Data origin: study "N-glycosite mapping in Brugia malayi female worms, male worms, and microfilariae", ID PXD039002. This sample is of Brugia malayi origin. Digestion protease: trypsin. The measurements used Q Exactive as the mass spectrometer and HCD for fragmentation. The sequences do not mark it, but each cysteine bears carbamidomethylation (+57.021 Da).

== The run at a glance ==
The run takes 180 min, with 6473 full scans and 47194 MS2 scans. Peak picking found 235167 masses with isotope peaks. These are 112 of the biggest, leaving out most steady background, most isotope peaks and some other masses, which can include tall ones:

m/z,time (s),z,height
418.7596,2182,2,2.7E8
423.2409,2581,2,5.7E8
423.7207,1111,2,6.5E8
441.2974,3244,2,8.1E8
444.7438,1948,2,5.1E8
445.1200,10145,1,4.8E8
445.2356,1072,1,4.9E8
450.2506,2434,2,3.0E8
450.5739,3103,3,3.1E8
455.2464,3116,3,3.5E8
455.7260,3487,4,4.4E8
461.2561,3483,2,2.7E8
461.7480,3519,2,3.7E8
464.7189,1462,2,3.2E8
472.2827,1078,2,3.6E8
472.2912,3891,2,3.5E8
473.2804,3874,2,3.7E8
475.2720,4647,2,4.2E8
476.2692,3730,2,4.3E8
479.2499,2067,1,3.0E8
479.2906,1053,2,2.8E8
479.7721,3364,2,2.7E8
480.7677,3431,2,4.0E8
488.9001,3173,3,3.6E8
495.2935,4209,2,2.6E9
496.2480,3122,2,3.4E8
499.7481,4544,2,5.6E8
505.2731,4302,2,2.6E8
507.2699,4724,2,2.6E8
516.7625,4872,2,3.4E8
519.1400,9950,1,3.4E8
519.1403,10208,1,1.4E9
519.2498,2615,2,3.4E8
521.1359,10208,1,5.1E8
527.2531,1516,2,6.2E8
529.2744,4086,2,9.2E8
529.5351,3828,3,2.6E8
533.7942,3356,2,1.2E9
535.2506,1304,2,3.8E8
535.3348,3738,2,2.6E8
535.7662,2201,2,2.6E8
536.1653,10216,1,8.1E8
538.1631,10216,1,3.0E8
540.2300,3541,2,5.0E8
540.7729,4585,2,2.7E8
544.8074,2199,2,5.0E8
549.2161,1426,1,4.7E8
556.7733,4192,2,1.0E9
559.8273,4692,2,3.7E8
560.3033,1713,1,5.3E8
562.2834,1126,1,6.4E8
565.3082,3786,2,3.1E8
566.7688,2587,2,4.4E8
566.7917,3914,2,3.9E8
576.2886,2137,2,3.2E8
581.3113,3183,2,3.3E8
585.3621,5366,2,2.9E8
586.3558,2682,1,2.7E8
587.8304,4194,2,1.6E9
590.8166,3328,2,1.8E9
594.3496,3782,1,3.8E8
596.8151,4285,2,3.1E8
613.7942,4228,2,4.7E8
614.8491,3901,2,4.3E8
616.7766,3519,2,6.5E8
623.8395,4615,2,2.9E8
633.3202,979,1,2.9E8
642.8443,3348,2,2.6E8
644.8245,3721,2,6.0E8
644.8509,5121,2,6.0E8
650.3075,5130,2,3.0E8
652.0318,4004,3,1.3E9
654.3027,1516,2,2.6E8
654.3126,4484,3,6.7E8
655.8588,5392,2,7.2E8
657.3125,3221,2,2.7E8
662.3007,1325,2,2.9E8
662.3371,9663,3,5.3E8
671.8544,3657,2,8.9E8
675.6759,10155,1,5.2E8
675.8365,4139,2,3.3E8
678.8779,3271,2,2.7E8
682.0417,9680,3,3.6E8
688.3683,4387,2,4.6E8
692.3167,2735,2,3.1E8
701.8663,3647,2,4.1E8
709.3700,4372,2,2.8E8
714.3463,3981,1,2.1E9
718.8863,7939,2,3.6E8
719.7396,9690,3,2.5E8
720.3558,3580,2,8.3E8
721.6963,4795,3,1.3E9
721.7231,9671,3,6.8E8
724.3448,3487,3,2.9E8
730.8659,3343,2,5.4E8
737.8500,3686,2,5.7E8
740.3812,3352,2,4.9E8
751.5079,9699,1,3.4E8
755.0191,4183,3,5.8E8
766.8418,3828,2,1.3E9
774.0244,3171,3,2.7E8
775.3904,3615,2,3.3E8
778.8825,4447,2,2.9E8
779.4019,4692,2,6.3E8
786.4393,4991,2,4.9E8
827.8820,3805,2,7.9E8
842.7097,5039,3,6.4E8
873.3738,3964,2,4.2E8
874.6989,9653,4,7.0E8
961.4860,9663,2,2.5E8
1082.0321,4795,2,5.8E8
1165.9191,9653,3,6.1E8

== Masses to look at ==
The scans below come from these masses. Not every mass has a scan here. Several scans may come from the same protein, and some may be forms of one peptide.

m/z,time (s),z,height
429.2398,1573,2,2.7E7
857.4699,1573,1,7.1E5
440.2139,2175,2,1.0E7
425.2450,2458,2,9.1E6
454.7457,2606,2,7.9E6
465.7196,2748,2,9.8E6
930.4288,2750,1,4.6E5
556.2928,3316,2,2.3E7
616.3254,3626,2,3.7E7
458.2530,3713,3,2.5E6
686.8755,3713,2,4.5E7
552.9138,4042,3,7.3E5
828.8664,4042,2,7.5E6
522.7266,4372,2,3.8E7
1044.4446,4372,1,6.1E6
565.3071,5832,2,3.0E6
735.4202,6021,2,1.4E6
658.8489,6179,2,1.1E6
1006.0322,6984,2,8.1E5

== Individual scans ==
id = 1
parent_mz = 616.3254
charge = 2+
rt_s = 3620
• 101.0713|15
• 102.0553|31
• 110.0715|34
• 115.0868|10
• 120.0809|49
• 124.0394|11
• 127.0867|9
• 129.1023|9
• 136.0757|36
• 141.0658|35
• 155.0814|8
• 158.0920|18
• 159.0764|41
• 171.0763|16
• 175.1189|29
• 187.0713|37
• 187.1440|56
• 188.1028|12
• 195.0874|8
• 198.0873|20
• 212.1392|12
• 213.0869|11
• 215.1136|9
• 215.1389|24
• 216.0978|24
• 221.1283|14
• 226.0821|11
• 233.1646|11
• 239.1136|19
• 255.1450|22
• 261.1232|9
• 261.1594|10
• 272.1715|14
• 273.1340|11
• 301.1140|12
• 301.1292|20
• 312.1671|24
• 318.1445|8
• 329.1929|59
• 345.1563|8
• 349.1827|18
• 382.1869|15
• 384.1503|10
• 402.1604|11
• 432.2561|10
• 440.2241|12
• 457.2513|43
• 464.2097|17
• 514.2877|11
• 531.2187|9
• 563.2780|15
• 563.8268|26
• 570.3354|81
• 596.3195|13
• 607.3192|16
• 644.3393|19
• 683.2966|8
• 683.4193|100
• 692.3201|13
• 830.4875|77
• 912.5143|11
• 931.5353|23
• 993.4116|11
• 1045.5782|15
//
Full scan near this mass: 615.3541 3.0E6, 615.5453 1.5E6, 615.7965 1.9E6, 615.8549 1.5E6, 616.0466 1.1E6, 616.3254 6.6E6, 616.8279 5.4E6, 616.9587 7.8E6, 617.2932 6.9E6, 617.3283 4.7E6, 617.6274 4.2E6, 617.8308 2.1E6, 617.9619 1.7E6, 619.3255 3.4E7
Candidates:
  GENTFLLQGPR - very strong, 99%
Fragment ions: {"101.0713": "imm. Q", "102.0553": "imm. E", "120.0809": "imm. F", "127.0867": "int(GP-CO)", "155.0814": "int(GP)", "158.0920": "y1-NH3", "159.0764": "a2", "175.1189": "y1", "187.0713": "b2", "188.1028": "int(NT-CO)", "198.0873": "int(NT-H2O)", "216.0978": "int(NT)", "233.1646": "int(FL-CO)", "255.1450": "y2-NH3", "261.1594": "int(FL)", "272.1715": "y2", "301.1140": "b3", "312.1671": "y3-NH3", "329.1929": "y3", "384.1503": "b4-H2O", "402.1604": "b4", "440.2241": "y4-NH3", "457.2513": "y4", "514.2877": "y9-H2O²⁺", "531.2187": "b5-H2O", "570.3354": "y5", "607.3192": "p-H2O²⁺", "683.4193": "y6", "830.4875": "y7", "931.5353": "y8", "1045.5782": "y9"}

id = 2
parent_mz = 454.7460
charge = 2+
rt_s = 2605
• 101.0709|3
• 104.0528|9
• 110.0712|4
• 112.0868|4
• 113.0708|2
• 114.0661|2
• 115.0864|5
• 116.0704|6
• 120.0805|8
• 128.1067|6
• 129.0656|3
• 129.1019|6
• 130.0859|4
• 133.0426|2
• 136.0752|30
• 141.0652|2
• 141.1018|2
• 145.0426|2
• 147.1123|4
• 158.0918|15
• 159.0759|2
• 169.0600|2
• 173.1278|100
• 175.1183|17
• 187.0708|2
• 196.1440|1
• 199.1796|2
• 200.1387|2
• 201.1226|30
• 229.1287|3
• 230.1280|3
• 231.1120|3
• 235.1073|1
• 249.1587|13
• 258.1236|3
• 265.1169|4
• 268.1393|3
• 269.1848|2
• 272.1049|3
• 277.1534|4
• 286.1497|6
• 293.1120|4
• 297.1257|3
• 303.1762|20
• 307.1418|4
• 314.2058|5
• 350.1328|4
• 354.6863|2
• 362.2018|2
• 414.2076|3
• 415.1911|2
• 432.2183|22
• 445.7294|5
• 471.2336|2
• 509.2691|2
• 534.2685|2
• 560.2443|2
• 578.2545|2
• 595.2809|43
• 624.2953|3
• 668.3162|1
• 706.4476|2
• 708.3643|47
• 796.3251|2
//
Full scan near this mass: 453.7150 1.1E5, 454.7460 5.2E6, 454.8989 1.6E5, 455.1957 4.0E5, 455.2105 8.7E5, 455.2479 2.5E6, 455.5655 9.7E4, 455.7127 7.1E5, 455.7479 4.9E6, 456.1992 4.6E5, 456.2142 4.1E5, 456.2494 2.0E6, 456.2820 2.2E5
Candidates:
  SLLYEGAR - very strong, 99%
Fragment ions: {"101.0709": "int(GA-CO)", "112.0868": "imm. R-NH3", "129.0656": "int(GA)", "136.0752": "imm. Y", "158.0918": "y1-NH3", "159.0759": "int(EG-CO)", "169.0600": "int(EG-H2O)", "173.1278": "a2", "175.1183": "y1", "187.0708": "int(EG)", "201.1226": "b2", "229.1287": "y2-NH3", "249.1587": "int(LY-CO)", "265.1169": "int(YE-CO)", "277.1534": "int(LY)", "286.1497": "y3-NH3", "293.1120": "int(YE)", "303.1762": "y3", "314.2058": "b3", "350.1328": "int(YEG)", "354.6863": "y6²⁺", "414.2076": "y4-H2O", "415.1911": "y4-NH3", "432.2183": "y4", "578.2545": "y5-NH3", "595.2809": "y5", "708.3643": "y6"}

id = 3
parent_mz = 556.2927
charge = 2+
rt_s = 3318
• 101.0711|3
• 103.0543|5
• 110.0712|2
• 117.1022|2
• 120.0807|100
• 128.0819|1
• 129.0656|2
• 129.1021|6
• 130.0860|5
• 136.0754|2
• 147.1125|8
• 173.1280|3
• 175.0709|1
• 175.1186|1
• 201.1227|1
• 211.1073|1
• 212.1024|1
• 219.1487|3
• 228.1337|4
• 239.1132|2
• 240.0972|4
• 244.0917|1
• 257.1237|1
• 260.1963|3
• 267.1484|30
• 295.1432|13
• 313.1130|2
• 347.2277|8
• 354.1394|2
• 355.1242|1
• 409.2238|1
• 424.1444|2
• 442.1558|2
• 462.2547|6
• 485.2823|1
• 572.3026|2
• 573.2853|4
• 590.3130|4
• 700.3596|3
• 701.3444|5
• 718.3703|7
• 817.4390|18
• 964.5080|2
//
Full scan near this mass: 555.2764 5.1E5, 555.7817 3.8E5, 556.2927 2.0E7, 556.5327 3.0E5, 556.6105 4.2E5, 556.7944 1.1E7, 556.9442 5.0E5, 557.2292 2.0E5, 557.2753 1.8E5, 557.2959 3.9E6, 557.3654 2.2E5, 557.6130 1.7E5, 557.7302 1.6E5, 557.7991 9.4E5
Candidates:
  FFVQQN[Deamidated]SLK - very strong, 99%
Fragment ions: {"101.0711": "imm. Q", "120.0807": "imm. F", "129.1021": "y1-H2O", "130.0860": "y1-NH3", "147.1125": "y1", "173.1280": "int(SL-CO)", "201.1227": "int(SL)", "228.1337": "int(VQ)", "244.0917": "int(QN[Deamidated])", "257.1237": "int(QQ)", "260.1963": "y2", "267.1484": "a2", "295.1432": "b2", "347.2277": "y3", "409.2238": "y7²⁺", "462.2547": "y4", "572.3026": "y5-H2O", "573.2853": "y5-NH3", "590.3130": "y5", "700.3596": "y6-H2O", "701.3444": "y6-NH3", "718.3703": "y6", "817.4390": "y7", "964.5080": "y8"}

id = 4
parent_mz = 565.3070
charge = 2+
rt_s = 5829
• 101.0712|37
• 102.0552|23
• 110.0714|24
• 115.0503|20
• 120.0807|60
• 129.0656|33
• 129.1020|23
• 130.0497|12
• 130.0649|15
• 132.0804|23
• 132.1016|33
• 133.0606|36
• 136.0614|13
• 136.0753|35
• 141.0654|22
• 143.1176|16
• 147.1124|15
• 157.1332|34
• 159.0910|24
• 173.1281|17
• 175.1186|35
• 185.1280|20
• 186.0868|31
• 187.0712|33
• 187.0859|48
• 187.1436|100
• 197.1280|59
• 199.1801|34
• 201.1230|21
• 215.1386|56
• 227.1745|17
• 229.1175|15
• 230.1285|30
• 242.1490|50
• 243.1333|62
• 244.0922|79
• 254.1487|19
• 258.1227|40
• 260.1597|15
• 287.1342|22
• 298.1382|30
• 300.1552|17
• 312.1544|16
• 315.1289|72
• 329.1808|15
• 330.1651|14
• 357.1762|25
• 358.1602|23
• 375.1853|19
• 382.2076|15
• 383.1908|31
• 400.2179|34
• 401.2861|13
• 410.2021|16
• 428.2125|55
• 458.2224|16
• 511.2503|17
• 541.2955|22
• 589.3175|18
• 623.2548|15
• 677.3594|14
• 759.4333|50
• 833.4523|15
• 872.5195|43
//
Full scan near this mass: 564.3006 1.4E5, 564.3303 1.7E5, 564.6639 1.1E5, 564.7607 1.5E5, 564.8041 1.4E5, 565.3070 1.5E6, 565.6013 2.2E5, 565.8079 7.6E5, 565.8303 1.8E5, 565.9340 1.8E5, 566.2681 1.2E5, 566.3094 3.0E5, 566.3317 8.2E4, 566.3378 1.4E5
Candidates:
  AGGEIITLDQL - very strong, 99%
Fragment ions: {"101.0712": "a2", "102.0552": "imm. E", "129.0656": "b2", "132.1016": "y1", "186.0868": "b3", "242.1490": "y2-H2O", "243.1333": "y2-NH3", "244.0922": "int(GGE)", "260.1597": "y2", "287.1342": "a4", "300.1552": "int(GEI)", "312.1544": "int(TLD-H2O)", "315.1289": "b4", "330.1651": "int(TLD)", "357.1762": "y3-H2O", "358.1602": "y3-NH3", "375.1853": "y3", "400.2179": "a5", "410.2021": "b5-H2O", "428.2125": "b5", "458.2224": "int(TLDQ)", "541.2955": "b6", "589.3175": "y5"}

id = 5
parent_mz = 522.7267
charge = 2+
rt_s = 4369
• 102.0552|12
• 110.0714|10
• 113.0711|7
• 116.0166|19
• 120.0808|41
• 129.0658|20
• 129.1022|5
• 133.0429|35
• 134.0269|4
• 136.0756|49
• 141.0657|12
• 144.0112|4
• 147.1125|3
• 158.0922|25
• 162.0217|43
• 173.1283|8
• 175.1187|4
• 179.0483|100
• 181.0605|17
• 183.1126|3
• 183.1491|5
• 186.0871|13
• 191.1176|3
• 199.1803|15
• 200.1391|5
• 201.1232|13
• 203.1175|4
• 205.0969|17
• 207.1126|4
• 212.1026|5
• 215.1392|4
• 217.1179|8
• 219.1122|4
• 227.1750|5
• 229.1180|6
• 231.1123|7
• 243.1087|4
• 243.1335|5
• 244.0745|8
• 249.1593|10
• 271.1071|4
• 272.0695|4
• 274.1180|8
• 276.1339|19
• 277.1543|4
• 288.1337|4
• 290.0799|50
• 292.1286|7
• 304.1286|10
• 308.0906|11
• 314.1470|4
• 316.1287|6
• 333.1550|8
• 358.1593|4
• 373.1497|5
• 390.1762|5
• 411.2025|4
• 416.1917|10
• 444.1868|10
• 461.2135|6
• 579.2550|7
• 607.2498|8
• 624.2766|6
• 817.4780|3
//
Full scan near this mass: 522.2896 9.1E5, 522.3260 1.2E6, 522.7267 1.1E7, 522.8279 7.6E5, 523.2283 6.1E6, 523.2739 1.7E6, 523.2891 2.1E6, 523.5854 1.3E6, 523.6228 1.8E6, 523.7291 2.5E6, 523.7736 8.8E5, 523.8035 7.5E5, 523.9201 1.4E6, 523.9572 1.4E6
Candidates:
  NAFGAYIEC - very strong, 99%
Fragment ions: {"102.0552": "imm. E", "120.0808": "imm. F", "129.0658": "int(GA)", "133.0429": "imm. C(cam)", "136.0756": "imm. Y", "158.0922": "a2", "179.0483": "y1", "186.0871": "b2", "191.1176": "int(AF-CO)", "205.0969": "int(FG)", "215.1392": "int(IE-CO)", "219.1122": "int(AF)", "243.1335": "int(IE)", "249.1593": "int(YI-CO)", "276.1339": "int(AFG)", "277.1543": "int(YI)", "290.0799": "y2-H2O", "292.1286": "int(GAY)", "308.0906": "y2", "316.1287": "b3-NH3", "333.1550": "b3", "373.1497": "b4-NH3", "390.1762": "b4", "444.1868": "b5-NH3", "461.2135": "b5", "607.2498": "b6-NH3", "624.2766": "b6"}

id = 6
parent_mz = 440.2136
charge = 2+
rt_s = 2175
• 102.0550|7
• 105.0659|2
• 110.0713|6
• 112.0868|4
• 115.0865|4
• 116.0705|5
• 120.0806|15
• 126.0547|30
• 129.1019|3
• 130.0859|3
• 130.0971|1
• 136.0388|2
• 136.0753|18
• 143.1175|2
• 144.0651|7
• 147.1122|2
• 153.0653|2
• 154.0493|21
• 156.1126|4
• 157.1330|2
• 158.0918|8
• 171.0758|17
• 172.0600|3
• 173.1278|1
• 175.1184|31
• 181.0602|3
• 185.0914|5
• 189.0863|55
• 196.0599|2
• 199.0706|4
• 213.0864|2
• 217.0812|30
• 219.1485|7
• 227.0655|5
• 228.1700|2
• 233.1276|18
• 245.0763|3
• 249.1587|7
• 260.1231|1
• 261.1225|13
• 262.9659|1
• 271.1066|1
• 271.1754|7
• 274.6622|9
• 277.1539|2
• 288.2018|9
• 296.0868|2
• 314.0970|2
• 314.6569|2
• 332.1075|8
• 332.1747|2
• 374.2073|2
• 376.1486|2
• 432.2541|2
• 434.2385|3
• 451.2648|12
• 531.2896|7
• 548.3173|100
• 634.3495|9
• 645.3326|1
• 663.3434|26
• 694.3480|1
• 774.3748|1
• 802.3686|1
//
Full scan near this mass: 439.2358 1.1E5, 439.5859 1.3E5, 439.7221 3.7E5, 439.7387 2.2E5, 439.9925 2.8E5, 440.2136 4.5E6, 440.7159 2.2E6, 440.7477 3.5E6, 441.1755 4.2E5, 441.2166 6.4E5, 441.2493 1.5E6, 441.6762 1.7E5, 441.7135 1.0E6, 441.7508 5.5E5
Candidates:
  SEDPYLR - very strong, 99%
Fragment ions: {"102.0550": "imm. E", "112.0868": "imm. R-NH3", "136.0753": "imm. Y", "158.0918": "y1-NH3", "175.1184": "y1", "185.0914": "int(DP-CO)", "189.0863": "a2", "199.0706": "b2-H2O", "213.0864": "int(DP)", "217.0812": "b2", "227.0655": "int(ED-H2O)", "233.1276": "int(PY-CO)", "245.0763": "int(ED)", "249.1587": "int(YL-CO)", "261.1225": "int(PY)", "271.1754": "y2-NH3", "274.6622": "y4²⁺", "277.1539": "int(YL)", "288.2018": "y2", "314.0970": "b3-H2O", "332.1075": "b3", "332.1747": "y5²⁺", "374.2073": "int(PYL)", "376.1486": "int(DPY)", "434.2385": "y3-NH3", "451.2648": "y3", "531.2896": "y4-NH3", "548.3173": "y4", "645.3326": "y5-H2O", "663.3434": "y5", "774.3748": "y6-H2O"}

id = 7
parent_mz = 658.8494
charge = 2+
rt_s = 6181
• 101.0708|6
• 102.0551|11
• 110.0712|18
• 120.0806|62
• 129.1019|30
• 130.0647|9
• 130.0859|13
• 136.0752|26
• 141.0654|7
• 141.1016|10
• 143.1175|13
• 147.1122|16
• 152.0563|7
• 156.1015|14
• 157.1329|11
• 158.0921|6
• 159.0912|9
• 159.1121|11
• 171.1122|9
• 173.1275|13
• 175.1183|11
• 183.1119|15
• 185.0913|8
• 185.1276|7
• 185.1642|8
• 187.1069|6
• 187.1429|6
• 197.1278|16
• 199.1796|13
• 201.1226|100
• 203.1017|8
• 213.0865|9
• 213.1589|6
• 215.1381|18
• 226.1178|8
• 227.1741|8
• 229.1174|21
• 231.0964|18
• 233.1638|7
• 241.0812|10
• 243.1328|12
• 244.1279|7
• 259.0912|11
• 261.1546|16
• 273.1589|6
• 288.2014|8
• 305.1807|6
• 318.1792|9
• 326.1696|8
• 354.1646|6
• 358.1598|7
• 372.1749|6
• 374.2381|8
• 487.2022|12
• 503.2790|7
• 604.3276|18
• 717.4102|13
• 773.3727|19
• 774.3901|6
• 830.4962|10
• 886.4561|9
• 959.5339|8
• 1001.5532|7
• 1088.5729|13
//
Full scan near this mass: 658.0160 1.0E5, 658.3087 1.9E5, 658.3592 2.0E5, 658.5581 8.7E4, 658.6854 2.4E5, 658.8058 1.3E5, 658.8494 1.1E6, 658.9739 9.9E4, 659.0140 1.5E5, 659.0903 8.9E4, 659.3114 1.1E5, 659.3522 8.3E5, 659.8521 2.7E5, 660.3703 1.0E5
Candidates:
  DIEELLTEINK - very strong, 99%
Fragment ions: {"102.0551": "imm. E", "129.1019": "y1-H2O", "130.0859": "y1-NH3", "147.1122": "y1", "201.1226": "a2", "229.1174": "b2", "244.1279": "y2-NH3", "261.1546": "y2", "354.1646": "int(IEE-H2O)", "358.1598": "b3", "372.1749": "int(IEE)", "374.2381": "y3", "487.2022": "b4", "503.2790": "y4", "604.3276": "y5", "717.4102": "y6", "830.4962": "y7", "959.5339": "y8", "1088.5729": "y9"}

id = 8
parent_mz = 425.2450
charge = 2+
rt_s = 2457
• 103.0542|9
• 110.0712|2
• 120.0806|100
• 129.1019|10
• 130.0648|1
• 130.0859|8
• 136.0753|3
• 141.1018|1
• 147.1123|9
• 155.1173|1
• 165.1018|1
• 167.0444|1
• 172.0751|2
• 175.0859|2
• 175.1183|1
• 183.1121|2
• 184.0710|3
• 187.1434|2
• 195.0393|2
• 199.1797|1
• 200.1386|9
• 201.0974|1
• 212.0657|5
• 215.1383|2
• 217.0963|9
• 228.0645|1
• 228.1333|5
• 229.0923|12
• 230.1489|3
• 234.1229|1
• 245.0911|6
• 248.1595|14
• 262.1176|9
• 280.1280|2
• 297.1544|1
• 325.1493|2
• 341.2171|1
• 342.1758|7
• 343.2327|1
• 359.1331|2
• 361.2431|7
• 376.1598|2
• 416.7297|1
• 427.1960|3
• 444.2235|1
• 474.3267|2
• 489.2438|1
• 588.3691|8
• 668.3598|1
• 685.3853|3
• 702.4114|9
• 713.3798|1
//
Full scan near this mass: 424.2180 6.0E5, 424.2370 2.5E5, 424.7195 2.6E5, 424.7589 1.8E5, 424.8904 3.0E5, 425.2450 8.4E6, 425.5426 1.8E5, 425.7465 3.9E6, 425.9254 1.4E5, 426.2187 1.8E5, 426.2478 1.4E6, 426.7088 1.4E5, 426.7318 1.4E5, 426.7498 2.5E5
Candidates:
  FNNIITK - very strong, 99%
Fragment ions: {"120.0806": "imm. F", "129.1019": "y1-H2O", "130.0859": "y1-NH3", "147.1123": "y1", "187.1434": "int(IT-CO)", "200.1386": "int(NI-CO)", "201.0974": "int(NN-CO)", "215.1383": "int(IT)", "228.1333": "int(NI)", "229.0923": "int(NN)", "230.1489": "y2-H2O", "234.1229": "a2", "245.0911": "b2-NH3", "248.1595": "y2", "262.1176": "b2", "341.2171": "int(NII)", "342.1758": "int(NNI)", "343.2327": "y3-H2O", "359.1331": "b3-NH3", "361.2431": "y3", "376.1598": "b3", "416.7297": "p-NH3²⁺", "474.3267": "y4", "489.2438": "b4", "588.3691": "y5", "685.3853": "y6-NH3", "702.4114": "y6"}

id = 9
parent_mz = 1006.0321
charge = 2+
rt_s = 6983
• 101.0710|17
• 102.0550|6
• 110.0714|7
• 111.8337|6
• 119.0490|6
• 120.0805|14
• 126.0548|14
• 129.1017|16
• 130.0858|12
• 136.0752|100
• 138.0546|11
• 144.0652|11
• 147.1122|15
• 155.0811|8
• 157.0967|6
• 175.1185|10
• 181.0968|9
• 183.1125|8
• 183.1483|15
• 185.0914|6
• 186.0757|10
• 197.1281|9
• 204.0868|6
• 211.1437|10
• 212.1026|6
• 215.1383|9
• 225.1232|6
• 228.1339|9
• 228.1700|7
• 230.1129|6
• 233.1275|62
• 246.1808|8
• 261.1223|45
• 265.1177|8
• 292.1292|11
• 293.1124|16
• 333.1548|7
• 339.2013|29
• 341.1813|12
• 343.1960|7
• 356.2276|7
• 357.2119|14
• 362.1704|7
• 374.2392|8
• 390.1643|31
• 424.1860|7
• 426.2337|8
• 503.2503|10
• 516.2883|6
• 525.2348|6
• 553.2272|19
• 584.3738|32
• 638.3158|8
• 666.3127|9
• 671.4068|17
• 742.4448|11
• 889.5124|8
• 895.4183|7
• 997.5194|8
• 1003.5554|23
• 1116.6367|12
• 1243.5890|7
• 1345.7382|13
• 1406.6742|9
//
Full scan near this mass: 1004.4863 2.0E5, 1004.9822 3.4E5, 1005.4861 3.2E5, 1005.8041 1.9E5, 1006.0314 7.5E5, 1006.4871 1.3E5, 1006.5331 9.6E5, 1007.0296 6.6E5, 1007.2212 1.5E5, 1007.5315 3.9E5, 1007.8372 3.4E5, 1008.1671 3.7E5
Candidates:
  YPYELTQINFASPLQVK - very strong, 99%
Fragment ions: {"101.0710": "imm. Q", "102.0550": "imm. E", "120.0805": "imm. F", "129.1017": "y1-H2O", "130.0858": "y1-NH3", "136.0752": "imm. Y", "147.1122": "y1", "157.0967": "int(SP-CO)", "183.1483": "int(PL-CO)", "185.0914": "int(SP)", "197.1281": "int(LT-H2O)", "211.1437": "int(PL)", "212.1026": "int(TQ-H2O)", "215.1383": "int(LT)", "228.1339": "int(IN)", "228.1700": "y2-H2O", "230.1129": "int(TQ)", "233.1275": "a2", "246.1808": "y2", "261.1223": "b2", "265.1177": "int(YE-CO)", "293.1124": "int(YE)", "333.1548": "int(NFA)", "339.2013": "int(PLQ)", "343.1960": "int(LTQ)", "356.2276": "y3-H2O", "357.2119": "y3-NH3", "374.2392": "y3", "390.1643": "int(PYE)", "424.1860": "b3", "426.2337": "int(SPLQ)", "503.2503": "int(PYEL)", "525.2348": "a4", "553.2272": "b4", "584.3738": "y5", "638.3158": "a5", "666.3127": "b5", "671.4068": "y6", "742.4448": "y7", "889.5124": "y8", "895.4183": "b7", "997.5194": "p-NH3²⁺", "1003.5554": "y9", "1116.6367": "y10", "1345.7382": "y12"}

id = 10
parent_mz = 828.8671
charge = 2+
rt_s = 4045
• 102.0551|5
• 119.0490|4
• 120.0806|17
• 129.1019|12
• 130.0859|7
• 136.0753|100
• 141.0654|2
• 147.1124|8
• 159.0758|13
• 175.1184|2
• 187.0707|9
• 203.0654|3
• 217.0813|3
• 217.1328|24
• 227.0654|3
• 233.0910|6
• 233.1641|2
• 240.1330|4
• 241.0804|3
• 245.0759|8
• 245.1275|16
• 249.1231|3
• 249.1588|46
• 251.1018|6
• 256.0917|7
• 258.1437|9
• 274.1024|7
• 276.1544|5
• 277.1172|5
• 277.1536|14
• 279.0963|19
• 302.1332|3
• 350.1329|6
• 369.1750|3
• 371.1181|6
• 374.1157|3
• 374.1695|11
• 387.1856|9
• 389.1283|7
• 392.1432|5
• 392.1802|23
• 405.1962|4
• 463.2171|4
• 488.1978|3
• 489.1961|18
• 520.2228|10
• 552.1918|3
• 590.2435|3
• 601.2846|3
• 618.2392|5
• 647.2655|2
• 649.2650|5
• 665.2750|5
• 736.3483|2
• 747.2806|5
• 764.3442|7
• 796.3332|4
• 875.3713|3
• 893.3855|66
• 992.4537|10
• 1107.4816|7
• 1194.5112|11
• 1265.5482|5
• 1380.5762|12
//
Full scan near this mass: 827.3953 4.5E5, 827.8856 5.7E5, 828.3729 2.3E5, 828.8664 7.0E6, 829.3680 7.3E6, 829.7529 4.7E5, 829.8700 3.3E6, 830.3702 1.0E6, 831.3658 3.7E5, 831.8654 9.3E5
Candidates:
  IYDASDVPFEDEEK - very strong, 99%
Fragment ions: {"102.0551": "imm. E", "120.0806": "imm. F", "129.1019": "y1-H2O", "130.0859": "y1-NH3", "136.0753": "imm. Y", "141.0654": "int(AS-H2O)", "147.1124": "y1", "159.0758": "int(AS)", "187.0707": "int(DA)", "203.0654": "int(SD)", "217.0813": "int(ED-CO)", "217.1328": "int(PF-CO)", "227.0654": "int(ED-H2O)", "245.0759": "int(ED)", "245.1275": "int(PF)", "249.1231": "int(FE-CO)", "249.1588": "a2", "251.1018": "int(YD-CO)", "256.0917": "int(DAS-H2O)", "258.1437": "y2-H2O", "274.1024": "int(DAS)", "276.1544": "y2", "277.1172": "int(FE)", "277.1536": "b2", "279.0963": "int(YD)", "302.1332": "int(SDV)", "350.1329": "int(YDA)", "374.1157": "int(EDE)", "374.1695": "b3-H2O", "387.1856": "y3-H2O", "389.1283": "int(DASD)", "392.1432": "int(FED)", "392.1802": "b3", "405.1962": "y3", "463.2171": "b4", "489.1961": "int(PFED)", "520.2228": "y4", "618.2392": "int(PFEDE)", "647.2655": "b6-H2O", "649.2650": "y5", "665.2750": "b6", "736.3483": "a7", "747.2806": "int(PFEDEE)", "764.3442": "b7", "796.3332": "y6", "875.3713": "y7-H2O", "893.3855": "y7", "992.4537": "y8", "1107.4816": "y9", "1194.5112": "y10", "1265.5482": "y11", "1380.5762": "y12"}

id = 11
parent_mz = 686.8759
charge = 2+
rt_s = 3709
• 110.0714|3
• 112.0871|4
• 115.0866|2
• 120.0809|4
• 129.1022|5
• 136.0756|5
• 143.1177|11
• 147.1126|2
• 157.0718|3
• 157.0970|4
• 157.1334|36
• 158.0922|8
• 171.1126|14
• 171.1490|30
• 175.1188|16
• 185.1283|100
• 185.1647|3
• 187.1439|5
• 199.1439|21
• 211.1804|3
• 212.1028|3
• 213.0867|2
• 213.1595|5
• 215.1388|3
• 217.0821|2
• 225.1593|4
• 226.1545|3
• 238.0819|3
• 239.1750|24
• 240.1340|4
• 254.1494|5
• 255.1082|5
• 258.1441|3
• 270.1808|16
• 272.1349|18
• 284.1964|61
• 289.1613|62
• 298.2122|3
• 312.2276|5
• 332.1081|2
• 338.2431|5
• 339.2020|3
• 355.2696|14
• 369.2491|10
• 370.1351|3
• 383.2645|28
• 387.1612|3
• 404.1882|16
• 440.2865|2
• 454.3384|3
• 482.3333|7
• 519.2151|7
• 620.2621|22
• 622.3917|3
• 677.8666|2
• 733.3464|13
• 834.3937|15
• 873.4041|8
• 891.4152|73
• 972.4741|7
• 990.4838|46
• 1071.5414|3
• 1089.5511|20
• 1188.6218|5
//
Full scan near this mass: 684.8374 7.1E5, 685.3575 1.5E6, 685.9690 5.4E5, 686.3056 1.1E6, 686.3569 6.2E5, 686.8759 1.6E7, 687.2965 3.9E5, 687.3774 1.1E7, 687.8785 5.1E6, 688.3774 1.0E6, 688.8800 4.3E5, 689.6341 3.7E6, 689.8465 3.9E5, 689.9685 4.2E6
Candidates:
  IAVVVGTITDDNR - very strong, 99%
Fragment ions: {"112.0871": "imm. R-NH3", "129.1022": "int(VG-CO)", "143.1177": "int(AV-CO)", "157.0970": "int(VG)", "157.1334": "a2", "158.0922": "y1-NH3", "171.1126": "int(AV)", "171.1490": "int(VV-CO)", "175.1188": "y1", "185.1283": "b2", "187.1439": "int(TI-CO)", "199.1439": "int(VV)", "215.1388": "int(TI)", "217.0821": "int(TD)", "240.1340": "int(VGT-H2O)", "258.1441": "int(VGT)", "270.1808": "int(AVV)", "272.1349": "y2-NH3", "284.1964": "b3", "289.1613": "y2", "298.2122": "int(VVV)", "332.1081": "int(TDD)", "355.2696": "a4", "369.2491": "int(AVVV)", "383.2645": "b4", "387.1612": "y3-NH3", "404.1882": "y3", "454.3384": "a5", "482.3333": "b5", "519.2151": "y4", "620.2621": "y5", "622.3917": "b7-H2O", "677.8666": "p-H2O²⁺", "733.3464": "y6", "834.3937": "y7", "873.4041": "y8-H2O", "891.4152": "y8", "972.4741": "y9-H2O", "990.4838": "y9", "1071.5414": "y10-H2O", "1089.5511": "y10", "1188.6218": "y11"}

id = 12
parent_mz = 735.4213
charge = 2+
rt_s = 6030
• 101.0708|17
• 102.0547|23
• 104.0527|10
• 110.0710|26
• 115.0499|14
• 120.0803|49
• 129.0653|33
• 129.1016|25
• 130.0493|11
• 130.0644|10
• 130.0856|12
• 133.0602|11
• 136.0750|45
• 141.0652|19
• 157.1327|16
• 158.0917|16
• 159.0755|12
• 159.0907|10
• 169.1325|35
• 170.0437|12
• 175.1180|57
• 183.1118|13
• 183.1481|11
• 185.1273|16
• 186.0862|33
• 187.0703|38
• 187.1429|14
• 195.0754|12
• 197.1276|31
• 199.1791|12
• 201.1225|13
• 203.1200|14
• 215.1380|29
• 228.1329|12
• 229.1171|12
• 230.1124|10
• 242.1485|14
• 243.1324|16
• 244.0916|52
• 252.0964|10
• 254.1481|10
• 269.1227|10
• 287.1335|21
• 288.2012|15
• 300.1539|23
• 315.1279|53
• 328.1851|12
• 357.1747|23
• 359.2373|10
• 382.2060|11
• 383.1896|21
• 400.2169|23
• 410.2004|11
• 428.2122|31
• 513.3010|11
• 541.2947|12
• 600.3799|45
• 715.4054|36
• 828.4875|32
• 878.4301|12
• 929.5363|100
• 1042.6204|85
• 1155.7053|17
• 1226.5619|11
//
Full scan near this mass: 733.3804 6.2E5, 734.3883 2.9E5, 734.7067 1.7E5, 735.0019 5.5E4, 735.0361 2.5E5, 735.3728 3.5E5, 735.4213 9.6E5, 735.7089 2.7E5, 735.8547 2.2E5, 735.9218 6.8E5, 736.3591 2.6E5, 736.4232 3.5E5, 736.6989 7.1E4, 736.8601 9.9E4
Compared with scan 4, the neutral mass is about 340.23 Da heavier. Recurring here: scan 4's b2, b3, b4, b5 and b6. Moved by the same mass: that scan's y2 to 600.3799 (y5 here), y3 to 715.4054 (y6 here), y5 to 929.5363 (y8 here).
Candidates:
  AGGEIITLDQLALR - very strong, 99%
Fragment ions: {"101.0708": "a2", "102.0547": "imm. E", "115.0499": "int(GG)", "129.0653": "b2", "157.1327": "int(LA-CO)", "158.0917": "a3", "159.0755": "int(GE-CO)", "175.1180": "y1", "185.1273": "int(LA)", "186.0862": "b3", "187.0703": "int(GE)", "187.1429": "int(IT-CO)", "197.1276": "int(IT-H2O)", "201.1225": "int(LD-CO)", "215.1380": "int(IT)", "229.1171": "int(LD)", "242.1485": "int(QL)", "243.1324": "int(EI)", "244.0916": "int(DQ)", "287.1335": "a4", "288.2012": "y2", "300.1539": "int(GEI)", "315.1279": "b4", "357.1747": "int(LDQ)", "359.2373": "y3", "400.2169": "a5", "410.2004": "b5-H2O", "428.2122": "b5", "513.3010": "y9-NH3²⁺", "541.2947": "b6", "600.3799": "y5", "715.4054": "y6", "828.4875": "y7", "929.5363": "y8", "1042.6204": "y9", "1155.7053": "y10"}

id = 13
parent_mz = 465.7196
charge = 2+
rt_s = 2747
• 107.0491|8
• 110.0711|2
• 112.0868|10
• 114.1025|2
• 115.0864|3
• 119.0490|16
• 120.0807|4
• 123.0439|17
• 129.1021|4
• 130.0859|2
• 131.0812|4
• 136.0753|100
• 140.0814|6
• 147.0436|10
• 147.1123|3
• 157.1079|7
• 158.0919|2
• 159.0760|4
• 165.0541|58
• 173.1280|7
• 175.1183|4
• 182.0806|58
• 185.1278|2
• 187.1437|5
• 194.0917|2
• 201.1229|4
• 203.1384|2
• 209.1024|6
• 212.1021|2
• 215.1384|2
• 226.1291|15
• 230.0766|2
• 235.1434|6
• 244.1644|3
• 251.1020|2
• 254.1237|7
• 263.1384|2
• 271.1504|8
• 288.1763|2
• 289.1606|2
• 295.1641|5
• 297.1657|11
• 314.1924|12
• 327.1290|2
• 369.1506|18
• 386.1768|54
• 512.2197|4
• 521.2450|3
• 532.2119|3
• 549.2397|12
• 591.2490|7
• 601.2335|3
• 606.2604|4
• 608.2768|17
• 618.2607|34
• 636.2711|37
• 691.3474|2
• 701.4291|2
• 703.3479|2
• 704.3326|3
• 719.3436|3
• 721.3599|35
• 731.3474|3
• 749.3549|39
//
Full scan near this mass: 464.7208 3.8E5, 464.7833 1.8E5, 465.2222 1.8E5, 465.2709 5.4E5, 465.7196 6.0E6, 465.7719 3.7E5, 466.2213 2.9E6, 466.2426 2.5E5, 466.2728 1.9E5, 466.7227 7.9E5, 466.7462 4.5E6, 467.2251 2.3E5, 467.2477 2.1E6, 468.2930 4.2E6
Candidates:
  RNDYSLY - very strong, 98%
Fragment ions: {"112.0868": "imm. R-NH3", "136.0753": "imm. Y", "173.1280": "int(SL-CO)", "182.0806": "y1", "201.1229": "int(SL)", "230.0766": "int(ND)", "251.1020": "int(YS)", "254.1237": "b2-NH3", "271.1504": "b2", "295.1641": "y2", "369.1506": "b3-NH3", "386.1768": "b3", "521.2450": "a4", "532.2119": "b4-NH3", "549.2397": "b4", "608.2768": "a5", "618.2607": "b5-H2O", "636.2711": "b5", "721.3599": "a6", "731.3474": "b6-H2O", "749.3549": "b6"}

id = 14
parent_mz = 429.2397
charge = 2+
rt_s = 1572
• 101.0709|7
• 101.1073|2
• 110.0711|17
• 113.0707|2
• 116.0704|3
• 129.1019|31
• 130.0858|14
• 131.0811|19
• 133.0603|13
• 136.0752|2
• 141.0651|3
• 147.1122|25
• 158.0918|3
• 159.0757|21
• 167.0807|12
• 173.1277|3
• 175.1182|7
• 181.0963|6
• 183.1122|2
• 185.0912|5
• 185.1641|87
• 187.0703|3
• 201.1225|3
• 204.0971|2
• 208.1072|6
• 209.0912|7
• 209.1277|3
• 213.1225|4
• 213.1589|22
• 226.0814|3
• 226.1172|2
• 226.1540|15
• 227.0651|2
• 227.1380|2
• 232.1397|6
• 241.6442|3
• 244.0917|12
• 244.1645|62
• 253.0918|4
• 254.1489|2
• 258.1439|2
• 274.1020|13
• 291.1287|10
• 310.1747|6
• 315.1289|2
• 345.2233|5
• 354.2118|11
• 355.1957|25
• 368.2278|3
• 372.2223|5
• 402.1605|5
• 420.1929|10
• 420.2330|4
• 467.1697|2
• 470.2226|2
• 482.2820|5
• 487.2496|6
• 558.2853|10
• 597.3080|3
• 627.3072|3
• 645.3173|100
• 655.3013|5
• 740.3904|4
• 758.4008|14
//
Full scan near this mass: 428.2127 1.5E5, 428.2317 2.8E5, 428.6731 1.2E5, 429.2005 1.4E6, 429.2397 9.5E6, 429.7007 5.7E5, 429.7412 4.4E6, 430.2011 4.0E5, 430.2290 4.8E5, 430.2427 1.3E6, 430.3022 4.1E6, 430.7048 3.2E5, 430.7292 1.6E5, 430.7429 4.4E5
Candidates:
  VLSADQPK - very strong, 99%
Fragment ions: {"101.0709": "imm. Q", "101.1073": "imm. K", "129.1019": "y1-H2O", "130.0858": "y1-NH3", "131.0811": "int(SA-CO)", "141.0651": "int(SA-H2O)", "147.1122": "y1", "159.0757": "int(SA)", "173.1277": "int(LS-CO)", "183.1122": "int(LS-H2O)", "185.1641": "a2", "187.0703": "int(AD)", "201.1225": "int(LS)", "213.1589": "b2", "226.1172": "int(QP)", "226.1540": "y2-H2O", "227.1380": "y2-NH3", "244.0917": "int(DQ)", "244.1645": "y2", "274.1020": "int(SAD)", "315.1289": "int(ADQ)", "354.2118": "y3-H2O", "355.1957": "y3-NH3", "372.2223": "y3", "402.1605": "int(SADQ)", "420.2330": "p-H2O²⁺", "470.2226": "y4-NH3", "487.2496": "y4", "558.2853": "y5", "627.3072": "y6-H2O", "645.3173": "y6", "740.3904": "y7-H2O", "758.4008": "y7"}

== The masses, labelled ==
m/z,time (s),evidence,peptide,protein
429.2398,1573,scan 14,VLSADQPK,bma-srp-2
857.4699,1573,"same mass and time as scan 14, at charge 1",VLSADQPK,bma-srp-2
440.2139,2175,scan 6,SEDPYLR,Bma-rpl-18
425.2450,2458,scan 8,FNNIITK,Bma-rpl-18
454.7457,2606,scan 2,SLLYEGAR,bma-srp-2
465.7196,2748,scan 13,RNDYSLY,bma-srp-2
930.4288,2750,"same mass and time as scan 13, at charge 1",RNDYSLY,bma-srp-2
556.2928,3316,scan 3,FFVQQN[Deamidated]SLK,bma-srp-2
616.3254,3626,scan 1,GENTFLLQGPR,Bma-rpl-18
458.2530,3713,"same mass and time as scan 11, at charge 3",IAVVVGTITDDNR,Bma-rpl-18
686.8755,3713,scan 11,IAVVVGTITDDNR,Bma-rpl-18
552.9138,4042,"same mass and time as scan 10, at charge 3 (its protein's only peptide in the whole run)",IYDASDVPFEDEEK,PlsC domain-containing protein (A0A5S6PEC2) (rests on one peptide)
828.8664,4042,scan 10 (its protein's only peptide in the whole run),IYDASDVPFEDEEK,PlsC domain-containing protein (A0A5S6PEC2) (rests on one peptide)
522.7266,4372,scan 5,NAFGAYIEC,bma-srp-2
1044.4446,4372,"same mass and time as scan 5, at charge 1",NAFGAYIEC,bma-srp-2
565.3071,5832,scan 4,AGGEIITLDQL,Bma-rpl-18
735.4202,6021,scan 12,AGGEIITLDQLALR,Bma-rpl-18
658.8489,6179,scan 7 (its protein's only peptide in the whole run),DIEELLTEINK,"BMA-NST-1, isoform e (A0A4E9FDL9) (rests on one peptide)"
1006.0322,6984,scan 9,YPYELTQINFASPLQVK,bma-srp-2

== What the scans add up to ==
- Scans 1, 4, 6, 8, 11 and 12: 6 peptides of Large ribosomal subunit protein eL18 (Bma-rpl-18, A0A1I9G167). These scans cover residues 68-74, 91-97, 127-139, 164-177 and 181-191 of its 236 residues.
- Scans 2, 3, 5, 9, 13 and 14: 6 peptides of BMA-SRP-2 (bma-srp-2, O18656). These scans cover residues 73-80, 90-106, 117-123, 128-136 and 147-163 of its 428 residues.